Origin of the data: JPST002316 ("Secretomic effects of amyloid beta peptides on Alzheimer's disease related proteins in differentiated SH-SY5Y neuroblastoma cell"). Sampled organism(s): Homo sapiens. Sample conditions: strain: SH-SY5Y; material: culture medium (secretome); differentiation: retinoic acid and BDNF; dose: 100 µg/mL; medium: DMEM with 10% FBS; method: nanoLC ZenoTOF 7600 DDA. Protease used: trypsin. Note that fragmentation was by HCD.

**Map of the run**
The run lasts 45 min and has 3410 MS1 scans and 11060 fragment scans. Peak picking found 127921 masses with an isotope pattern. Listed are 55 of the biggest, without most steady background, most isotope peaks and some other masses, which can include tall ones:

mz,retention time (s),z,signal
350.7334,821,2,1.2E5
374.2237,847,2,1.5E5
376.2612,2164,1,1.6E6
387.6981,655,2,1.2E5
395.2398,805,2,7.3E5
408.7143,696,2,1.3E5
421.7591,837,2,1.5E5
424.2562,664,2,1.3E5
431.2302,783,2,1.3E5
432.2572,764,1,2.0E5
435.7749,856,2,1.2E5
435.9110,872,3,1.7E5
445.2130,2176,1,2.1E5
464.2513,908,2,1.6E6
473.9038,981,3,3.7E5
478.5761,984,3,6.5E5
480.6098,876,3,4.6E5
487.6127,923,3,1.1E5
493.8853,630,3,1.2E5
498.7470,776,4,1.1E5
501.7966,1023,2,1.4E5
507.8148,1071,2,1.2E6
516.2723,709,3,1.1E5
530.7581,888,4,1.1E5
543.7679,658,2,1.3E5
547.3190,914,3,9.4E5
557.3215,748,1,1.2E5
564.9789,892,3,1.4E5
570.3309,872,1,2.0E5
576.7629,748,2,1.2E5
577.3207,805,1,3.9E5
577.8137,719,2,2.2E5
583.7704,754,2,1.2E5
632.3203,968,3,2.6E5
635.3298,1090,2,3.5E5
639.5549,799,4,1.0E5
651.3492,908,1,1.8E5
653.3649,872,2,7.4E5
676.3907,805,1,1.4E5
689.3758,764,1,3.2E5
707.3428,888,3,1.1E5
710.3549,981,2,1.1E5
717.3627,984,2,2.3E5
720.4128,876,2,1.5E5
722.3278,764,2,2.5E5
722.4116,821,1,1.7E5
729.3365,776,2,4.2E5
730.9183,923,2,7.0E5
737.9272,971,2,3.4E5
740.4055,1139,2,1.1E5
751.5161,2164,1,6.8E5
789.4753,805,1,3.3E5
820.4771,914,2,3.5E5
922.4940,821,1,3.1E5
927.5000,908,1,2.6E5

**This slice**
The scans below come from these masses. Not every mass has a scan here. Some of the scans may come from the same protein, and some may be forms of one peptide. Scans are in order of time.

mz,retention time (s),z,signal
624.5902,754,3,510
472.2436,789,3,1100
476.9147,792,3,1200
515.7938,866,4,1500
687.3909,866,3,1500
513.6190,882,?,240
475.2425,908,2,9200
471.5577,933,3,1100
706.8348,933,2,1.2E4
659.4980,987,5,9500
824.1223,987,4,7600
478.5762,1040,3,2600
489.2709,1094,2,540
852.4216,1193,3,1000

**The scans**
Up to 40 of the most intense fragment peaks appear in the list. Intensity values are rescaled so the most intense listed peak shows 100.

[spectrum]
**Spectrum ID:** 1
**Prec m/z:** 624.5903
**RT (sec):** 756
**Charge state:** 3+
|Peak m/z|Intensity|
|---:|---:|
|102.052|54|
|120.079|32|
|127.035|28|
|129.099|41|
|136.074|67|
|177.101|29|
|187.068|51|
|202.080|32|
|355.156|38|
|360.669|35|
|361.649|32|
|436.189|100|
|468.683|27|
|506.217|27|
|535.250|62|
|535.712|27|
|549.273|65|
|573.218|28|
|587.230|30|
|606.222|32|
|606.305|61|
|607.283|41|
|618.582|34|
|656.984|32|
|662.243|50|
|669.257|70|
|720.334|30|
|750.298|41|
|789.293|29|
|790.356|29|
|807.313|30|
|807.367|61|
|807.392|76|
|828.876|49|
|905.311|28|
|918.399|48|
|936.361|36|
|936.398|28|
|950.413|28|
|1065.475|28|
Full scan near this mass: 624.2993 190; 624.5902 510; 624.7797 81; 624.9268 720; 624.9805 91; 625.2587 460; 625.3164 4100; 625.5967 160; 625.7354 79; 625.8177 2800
Peak assignments:
ion	m/z
imm(Y)	136.074
y6^2	360.669
y3	436.189
y4	535.250
b5	587.230
parent-H2O^3	618.582
y6	720.334
b6	750.298
b7-H2O	789.293
b7	807.313
y7	807.367
y8-H2O	918.399
b8	936.361
y8	936.398
Ranking:
  NPSNC[+71.0371]YGEESNAVC[+57.0215]EK, moderate

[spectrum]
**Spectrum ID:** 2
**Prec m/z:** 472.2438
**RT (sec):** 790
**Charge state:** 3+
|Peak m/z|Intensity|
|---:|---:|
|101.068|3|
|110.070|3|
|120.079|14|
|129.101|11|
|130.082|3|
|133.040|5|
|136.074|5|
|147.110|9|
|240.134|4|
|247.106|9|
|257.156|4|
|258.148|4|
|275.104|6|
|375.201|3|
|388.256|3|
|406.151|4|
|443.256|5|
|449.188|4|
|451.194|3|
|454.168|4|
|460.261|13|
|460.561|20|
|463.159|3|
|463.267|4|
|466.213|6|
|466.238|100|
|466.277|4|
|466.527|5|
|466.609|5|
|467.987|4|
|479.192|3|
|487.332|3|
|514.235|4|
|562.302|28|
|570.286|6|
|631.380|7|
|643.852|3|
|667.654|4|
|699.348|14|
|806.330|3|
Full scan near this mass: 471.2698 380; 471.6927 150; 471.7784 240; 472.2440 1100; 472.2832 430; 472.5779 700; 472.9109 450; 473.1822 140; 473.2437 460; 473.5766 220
Peak assignments:
ion	m/z
imm(F)	120.079
imm(Y)	136.074
y2-NH3	258.148
b2-NH3	275.104
y3	388.256
y8^2	460.261
parent-H2O^3	466.238
b4-NH3	479.192
y4	487.332
b9^2	514.235
y10^2	562.302
y6	631.380
Ranking:
  QYGFC[+57.0215]KGSVIQK, high

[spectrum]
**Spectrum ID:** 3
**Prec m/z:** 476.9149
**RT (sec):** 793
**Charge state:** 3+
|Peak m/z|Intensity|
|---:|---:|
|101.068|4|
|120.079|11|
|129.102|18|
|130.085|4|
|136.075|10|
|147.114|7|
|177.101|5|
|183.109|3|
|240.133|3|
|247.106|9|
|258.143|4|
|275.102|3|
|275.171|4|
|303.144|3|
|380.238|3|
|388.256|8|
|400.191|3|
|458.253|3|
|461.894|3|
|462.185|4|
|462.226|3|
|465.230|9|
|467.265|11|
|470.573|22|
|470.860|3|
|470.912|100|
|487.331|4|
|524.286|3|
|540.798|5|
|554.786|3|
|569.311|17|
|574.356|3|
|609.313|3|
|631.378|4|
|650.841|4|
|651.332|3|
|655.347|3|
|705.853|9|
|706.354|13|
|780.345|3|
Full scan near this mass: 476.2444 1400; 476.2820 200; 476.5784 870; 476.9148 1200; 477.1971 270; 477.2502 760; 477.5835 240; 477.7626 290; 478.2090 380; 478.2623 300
Relative to scan 2, this peptide measures about 14.01 Da heavier. Recurring here: scan 2's y3 and y6. Shifted by that mass, divided by the ion's charge: that scan's y8^2 to 467.265, y10^2 to 569.311.
Peak assignments:
ion	m/z
imm(F)	120.079
y1-H2O	129.102
y1-NH3	130.085
imm(Y)	136.075
y1	147.114
y2-NH3	258.143
b2-NH3	275.102
y2	275.171
y7^2	380.238
y3	388.256
y8-H2O^2	458.253
y8^2	467.265
parent-H2O^3	470.912
y9^2	540.798
y10^2	569.311
y5	574.356
y6	631.378
y11^2	650.841
b6-H2O	780.345
Ranking:
  QYGFC[+71.0371]KGSVIQK, high

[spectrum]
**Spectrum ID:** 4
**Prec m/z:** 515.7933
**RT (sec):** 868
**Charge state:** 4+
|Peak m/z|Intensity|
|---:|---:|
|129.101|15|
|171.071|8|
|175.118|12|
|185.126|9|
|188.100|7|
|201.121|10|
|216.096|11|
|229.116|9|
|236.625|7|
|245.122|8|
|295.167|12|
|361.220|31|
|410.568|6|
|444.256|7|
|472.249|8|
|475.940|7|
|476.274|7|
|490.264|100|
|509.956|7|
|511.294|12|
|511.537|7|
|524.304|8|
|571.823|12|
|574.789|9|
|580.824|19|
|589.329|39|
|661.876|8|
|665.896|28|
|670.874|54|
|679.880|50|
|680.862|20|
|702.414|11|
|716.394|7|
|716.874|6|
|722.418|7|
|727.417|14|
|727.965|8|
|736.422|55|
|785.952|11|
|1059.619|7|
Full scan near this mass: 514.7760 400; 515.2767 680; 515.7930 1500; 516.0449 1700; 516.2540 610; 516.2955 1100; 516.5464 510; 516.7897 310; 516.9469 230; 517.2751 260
Peak assignments:
ion	m/z
y1	175.118
y2-NH3	245.122
y5^2	295.167
y3	361.220
y4-H2O	472.249
y4	490.264
parent-H2O^4	511.294
parent-NH3^4	511.537
b14^3	524.304
b10-H2O^2	571.823
b10^2	580.824
y5	589.329
b12-H2O^2	670.874
b12^2	679.880
y6	702.414
b6-H2O	727.417
b13^2	736.422
b14^2	785.952
Ranking:
  YTRKVPQVSTPTLVEVSR, high

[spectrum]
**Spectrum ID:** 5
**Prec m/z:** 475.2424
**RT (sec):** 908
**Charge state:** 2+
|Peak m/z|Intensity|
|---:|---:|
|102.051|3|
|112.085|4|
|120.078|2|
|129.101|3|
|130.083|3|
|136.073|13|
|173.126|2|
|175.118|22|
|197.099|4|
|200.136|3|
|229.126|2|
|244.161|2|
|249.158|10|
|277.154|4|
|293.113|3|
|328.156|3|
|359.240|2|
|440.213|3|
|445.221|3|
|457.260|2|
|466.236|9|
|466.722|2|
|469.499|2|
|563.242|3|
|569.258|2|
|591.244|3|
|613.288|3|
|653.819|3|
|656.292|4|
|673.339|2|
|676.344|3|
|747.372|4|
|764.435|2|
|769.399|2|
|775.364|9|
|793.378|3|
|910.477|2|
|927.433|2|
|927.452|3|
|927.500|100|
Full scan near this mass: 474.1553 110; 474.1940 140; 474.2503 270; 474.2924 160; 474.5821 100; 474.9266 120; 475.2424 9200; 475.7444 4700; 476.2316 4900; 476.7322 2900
Peak assignments:
ion	m/z
imm(Y)	136.073
y1	175.118
y2-NH3	229.126
a2	249.158
b2	277.154
y3	359.240
b3	440.213
parent-H2O^2	466.236
parent-NH3^2	466.722
b4	591.244
y5-NH3	656.292
y5	673.339
a6	747.372
y6-NH3	769.399
b6	775.364
Ranking:
  YLYEIAR + a sodium ion in place of a proton (+21.982 Da) (site open), low
  YIYEIAR and a sodium ion in place of a proton (+21.982 Da), position not fixed by the fragments, low
I/L variants: identical fragment masses.

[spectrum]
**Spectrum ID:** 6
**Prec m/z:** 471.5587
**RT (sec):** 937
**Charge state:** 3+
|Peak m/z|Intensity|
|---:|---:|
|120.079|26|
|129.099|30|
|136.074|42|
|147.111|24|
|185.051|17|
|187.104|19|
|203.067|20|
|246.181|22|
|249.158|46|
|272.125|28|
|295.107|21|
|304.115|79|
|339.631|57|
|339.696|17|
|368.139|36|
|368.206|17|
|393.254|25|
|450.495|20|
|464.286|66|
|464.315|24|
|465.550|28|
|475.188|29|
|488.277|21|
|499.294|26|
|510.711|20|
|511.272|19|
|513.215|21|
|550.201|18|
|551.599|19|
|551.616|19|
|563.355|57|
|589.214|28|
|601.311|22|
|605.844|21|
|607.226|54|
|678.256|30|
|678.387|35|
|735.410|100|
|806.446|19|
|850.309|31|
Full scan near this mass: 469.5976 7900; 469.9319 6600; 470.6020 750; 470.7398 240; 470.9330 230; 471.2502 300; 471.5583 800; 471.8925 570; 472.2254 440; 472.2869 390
Peak assignments:
ion	m/z
imm(F)	120.079
y1	147.111
y2	246.181
int GDV	272.125
y6^2	339.696
y7^2	368.206
y3	393.254
y4	464.286
parent-H2O^3	465.550
b4	550.201
y5	563.355
b5-H2O	589.214
b5	607.226
b6	678.256
y6	678.387
y7	735.410
y8	806.446
b8	850.309
Ranking:
  C[+57.0215]LM[+15.9949]EGAGDVAFVK, very high

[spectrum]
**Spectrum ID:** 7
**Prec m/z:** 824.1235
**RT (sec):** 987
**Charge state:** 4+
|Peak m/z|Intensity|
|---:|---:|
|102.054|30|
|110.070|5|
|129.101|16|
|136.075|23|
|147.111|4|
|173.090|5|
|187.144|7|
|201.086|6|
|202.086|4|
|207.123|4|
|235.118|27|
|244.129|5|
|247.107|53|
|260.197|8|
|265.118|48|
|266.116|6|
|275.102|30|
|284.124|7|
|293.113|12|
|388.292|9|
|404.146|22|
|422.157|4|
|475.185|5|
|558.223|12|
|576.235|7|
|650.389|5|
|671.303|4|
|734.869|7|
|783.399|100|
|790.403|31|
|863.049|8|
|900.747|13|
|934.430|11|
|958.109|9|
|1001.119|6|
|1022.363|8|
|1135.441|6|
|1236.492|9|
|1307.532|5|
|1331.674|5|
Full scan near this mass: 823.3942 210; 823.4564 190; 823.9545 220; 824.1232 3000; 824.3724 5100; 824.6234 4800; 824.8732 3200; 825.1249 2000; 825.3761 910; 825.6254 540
Peak assignments:
ion	m/z
a1	102.054
imm(H)	110.070
imm(Y)	136.075
y1	147.111
int EA	201.086
int PH-CO	207.123
int PH	235.118
int KD	244.129
y2	260.197
a2	265.118
b2-H2O	275.102
b2	293.113
y3	388.292
b3-H2O	404.146
b3	422.157
b4-H2O	475.185
b5-H2O	576.235
y5	650.389
y12^2	734.869
y13^2	783.399
y21^3	863.049
y22^3	900.747
y23^3	934.430
y24^3	958.109
y25^3	1001.119
y11	1331.674
Ranking:
  EYEATLEEC[+57.0215]C[+71.0371]AKDDPHAC[+57.0215]YSTVFDKLK, very low

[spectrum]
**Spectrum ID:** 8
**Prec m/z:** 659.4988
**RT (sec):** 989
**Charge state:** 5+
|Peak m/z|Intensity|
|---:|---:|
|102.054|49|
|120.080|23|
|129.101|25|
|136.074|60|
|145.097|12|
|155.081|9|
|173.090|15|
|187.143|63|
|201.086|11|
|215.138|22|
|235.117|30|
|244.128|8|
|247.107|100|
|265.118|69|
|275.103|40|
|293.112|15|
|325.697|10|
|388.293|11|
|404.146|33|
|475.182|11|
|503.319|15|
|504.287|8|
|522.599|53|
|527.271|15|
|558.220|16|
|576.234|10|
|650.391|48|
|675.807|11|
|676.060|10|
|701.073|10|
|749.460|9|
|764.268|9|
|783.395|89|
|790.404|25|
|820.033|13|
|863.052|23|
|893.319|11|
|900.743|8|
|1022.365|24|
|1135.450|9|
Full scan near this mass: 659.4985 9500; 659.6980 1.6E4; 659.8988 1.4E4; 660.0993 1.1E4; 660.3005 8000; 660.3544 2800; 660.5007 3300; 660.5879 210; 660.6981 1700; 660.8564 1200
Peak assignments:
ion	m/z
a1	102.054
imm(F)	120.080
imm(Y)	136.074
int TL-CO	187.143
int EA	201.086
int TL	215.138
int DK	244.128
a2	265.118
b2-H2O	275.103
b2	293.112
y5^2	325.697
y3	388.293
b3-H2O	404.146
b4-H2O	475.182
y4	503.319
int FDKL	504.287
y13^3	522.599
b5-H2O	576.234
y5	650.391
y6	749.460
y13^2	783.395
y20^3	820.033
y21^3	863.052
y22^3	900.743
Ranking:
  EYEATLEEC[+57.0215]C[+57.0215]AKD[+14.0157]DPHAC[+57.0215]YSTVFDKLK, very low
  EYEATLEEC[+57.0215]C[+57.0215]AKDD[+14.0157]PHAC[+57.0215]YSTVFDKLK, very low
  EYEATLE[+14.0157]EC[+57.0215]C[+57.0215]AKDDPHAC[+57.0215]YSTVFDKLK, very low
  EYEATLEE[+14.0157]C[+57.0215]C[+57.0215]AKDDPHAC[+57.0215]YSTVFDKLK, very low
Same sequence; the site is what is uncertain.

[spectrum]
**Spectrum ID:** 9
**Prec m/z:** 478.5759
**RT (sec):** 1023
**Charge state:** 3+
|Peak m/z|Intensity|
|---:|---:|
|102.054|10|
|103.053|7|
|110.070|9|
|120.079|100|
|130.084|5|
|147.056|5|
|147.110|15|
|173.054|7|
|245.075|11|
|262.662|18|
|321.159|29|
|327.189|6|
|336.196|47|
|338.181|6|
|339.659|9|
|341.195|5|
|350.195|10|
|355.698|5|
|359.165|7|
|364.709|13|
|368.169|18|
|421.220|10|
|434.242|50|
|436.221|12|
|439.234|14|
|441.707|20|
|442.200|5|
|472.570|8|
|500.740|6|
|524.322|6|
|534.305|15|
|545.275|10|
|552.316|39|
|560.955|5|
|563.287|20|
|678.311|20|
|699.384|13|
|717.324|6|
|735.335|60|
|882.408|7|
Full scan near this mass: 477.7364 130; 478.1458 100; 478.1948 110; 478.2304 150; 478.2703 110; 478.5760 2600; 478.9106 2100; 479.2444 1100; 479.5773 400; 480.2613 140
Peak assignments:
ion	m/z
imm(E)	102.054
imm(H)	110.070
imm(F)	120.079
y1-NH3	130.084
y1	147.110
int DE	245.075
y2	321.159
b3	338.181
y5^2	339.659
b6-H2O^2	341.195
b6^2	350.195
y6-H2O^2	359.165
y6^2	368.169
b4-H2O	421.220
y3	434.242
b8^2	436.221
b4	439.234
y7^2	441.707
parent-H2O^3	472.570
b9^2	500.740
a5	524.322
b5-H2O	534.305
y4-H2O	545.275
b5	552.316
y4	563.287
y5	678.311
b6	699.384
y6-H2O	717.324
y6	735.335
y7	882.408
Ranking:
  SLHTLFGDELC[+71.0371]K, high

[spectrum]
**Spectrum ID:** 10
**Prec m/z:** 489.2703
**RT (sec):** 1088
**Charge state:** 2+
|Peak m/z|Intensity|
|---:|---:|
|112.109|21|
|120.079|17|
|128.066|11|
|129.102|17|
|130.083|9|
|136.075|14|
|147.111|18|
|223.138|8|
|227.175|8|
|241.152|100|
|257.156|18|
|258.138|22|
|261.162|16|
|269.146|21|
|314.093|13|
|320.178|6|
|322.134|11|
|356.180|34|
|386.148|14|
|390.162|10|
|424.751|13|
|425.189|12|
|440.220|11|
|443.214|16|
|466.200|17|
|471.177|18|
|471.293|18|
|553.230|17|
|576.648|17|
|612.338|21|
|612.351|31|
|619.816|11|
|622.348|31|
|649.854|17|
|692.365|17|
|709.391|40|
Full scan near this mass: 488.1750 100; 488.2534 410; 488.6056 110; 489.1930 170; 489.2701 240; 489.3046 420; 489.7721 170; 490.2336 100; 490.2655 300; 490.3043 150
Peak assignments:
ion	m/z
imm(F)	120.079
y1-H2O	129.102
y1-NH3	130.083
y1	147.111
a2	241.152
y2-NH3	258.138
b2	269.146
b3	356.180
b4	443.214
y5	622.348
y6-NH3	692.365
y6	709.391
Ranking:
  [+26.0157]-ELSSFIQK, high

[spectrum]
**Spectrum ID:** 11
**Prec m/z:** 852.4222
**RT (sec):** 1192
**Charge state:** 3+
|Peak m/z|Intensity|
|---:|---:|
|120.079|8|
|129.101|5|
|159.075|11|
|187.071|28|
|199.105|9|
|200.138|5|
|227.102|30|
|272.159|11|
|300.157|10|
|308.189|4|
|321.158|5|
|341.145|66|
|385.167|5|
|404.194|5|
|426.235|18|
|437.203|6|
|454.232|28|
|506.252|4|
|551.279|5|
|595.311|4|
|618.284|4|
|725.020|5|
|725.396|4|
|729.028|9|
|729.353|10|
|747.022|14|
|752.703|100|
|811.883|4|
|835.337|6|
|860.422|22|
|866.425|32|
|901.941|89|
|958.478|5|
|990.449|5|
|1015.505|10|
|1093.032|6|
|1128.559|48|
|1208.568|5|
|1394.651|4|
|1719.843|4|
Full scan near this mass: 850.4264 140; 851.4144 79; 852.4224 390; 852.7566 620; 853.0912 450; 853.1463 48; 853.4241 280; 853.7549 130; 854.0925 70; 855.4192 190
Peak assignments: none
Ranking: unassigned

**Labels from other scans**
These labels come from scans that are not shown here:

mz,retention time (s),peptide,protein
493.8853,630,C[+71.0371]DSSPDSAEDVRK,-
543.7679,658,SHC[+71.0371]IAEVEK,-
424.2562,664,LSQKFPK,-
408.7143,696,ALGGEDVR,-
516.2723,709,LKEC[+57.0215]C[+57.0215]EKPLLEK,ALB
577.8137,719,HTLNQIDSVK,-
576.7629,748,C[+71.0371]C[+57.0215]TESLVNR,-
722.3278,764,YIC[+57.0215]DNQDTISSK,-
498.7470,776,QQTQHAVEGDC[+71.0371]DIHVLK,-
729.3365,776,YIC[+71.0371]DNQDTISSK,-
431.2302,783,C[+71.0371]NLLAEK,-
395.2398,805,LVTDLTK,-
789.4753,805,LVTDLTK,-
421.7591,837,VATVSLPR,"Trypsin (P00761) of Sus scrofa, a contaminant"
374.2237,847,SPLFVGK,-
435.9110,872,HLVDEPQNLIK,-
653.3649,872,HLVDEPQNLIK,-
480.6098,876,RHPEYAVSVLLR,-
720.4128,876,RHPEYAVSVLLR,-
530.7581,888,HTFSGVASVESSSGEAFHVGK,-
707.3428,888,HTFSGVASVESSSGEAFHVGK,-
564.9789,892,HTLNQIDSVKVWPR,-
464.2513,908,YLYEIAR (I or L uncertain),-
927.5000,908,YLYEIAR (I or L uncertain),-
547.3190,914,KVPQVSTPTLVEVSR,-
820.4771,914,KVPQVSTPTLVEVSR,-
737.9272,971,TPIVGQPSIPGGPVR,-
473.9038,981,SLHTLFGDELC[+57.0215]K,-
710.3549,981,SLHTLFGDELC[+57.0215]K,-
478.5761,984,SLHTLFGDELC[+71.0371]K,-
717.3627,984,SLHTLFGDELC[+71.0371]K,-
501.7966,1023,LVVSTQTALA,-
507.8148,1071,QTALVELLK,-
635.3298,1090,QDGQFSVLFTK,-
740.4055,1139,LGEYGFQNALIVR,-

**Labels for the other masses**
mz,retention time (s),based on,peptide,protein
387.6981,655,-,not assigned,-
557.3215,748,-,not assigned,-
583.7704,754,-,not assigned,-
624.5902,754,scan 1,NPSNC[+71.0371]YGEESNAVC[+57.0215]EK (uncertain),-
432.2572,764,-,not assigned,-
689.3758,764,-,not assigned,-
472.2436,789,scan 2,QYGFC[+57.0215]KGSVIQK,-
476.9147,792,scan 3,QYGFC[+71.0371]KGSVIQK,-
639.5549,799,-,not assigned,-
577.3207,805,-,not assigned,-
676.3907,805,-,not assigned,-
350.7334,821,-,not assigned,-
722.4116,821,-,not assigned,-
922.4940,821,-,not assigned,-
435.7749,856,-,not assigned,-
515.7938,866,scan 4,YTRKVPQVSTPTLVEVSR,-
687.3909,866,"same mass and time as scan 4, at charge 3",YTRKVPQVSTPTLVEVSR,-
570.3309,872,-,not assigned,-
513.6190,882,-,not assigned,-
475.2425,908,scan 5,YLYEIAR with a sodium ion in place of a proton (+21.982 Da) (unlocalised) (I or L uncertain),-
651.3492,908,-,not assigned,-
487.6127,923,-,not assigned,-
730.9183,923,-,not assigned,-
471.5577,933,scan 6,C[+57.0215]LM[+15.9949]EGAGDVAFVK,-
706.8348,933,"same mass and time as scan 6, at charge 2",C[+57.0215]LM[+15.9949]EGAGDVAFVK,-
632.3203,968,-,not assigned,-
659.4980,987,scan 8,EYEATLEEC[+57.0215]C[+57.0215]AKD[+14.0157]DPHAC[+57.0215]YSTVFDKLK (only a guess),-
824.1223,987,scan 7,EYEATLEEC[+57.0215]C[+71.0371]AKDDPHAC[+57.0215]YSTVFDKLK (only a guess),-
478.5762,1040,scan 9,SLHTLFGDELC[+71.0371]K,-
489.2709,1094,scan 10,[+26.0157]-ELSSFIQK,-
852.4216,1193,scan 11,not assigned,-
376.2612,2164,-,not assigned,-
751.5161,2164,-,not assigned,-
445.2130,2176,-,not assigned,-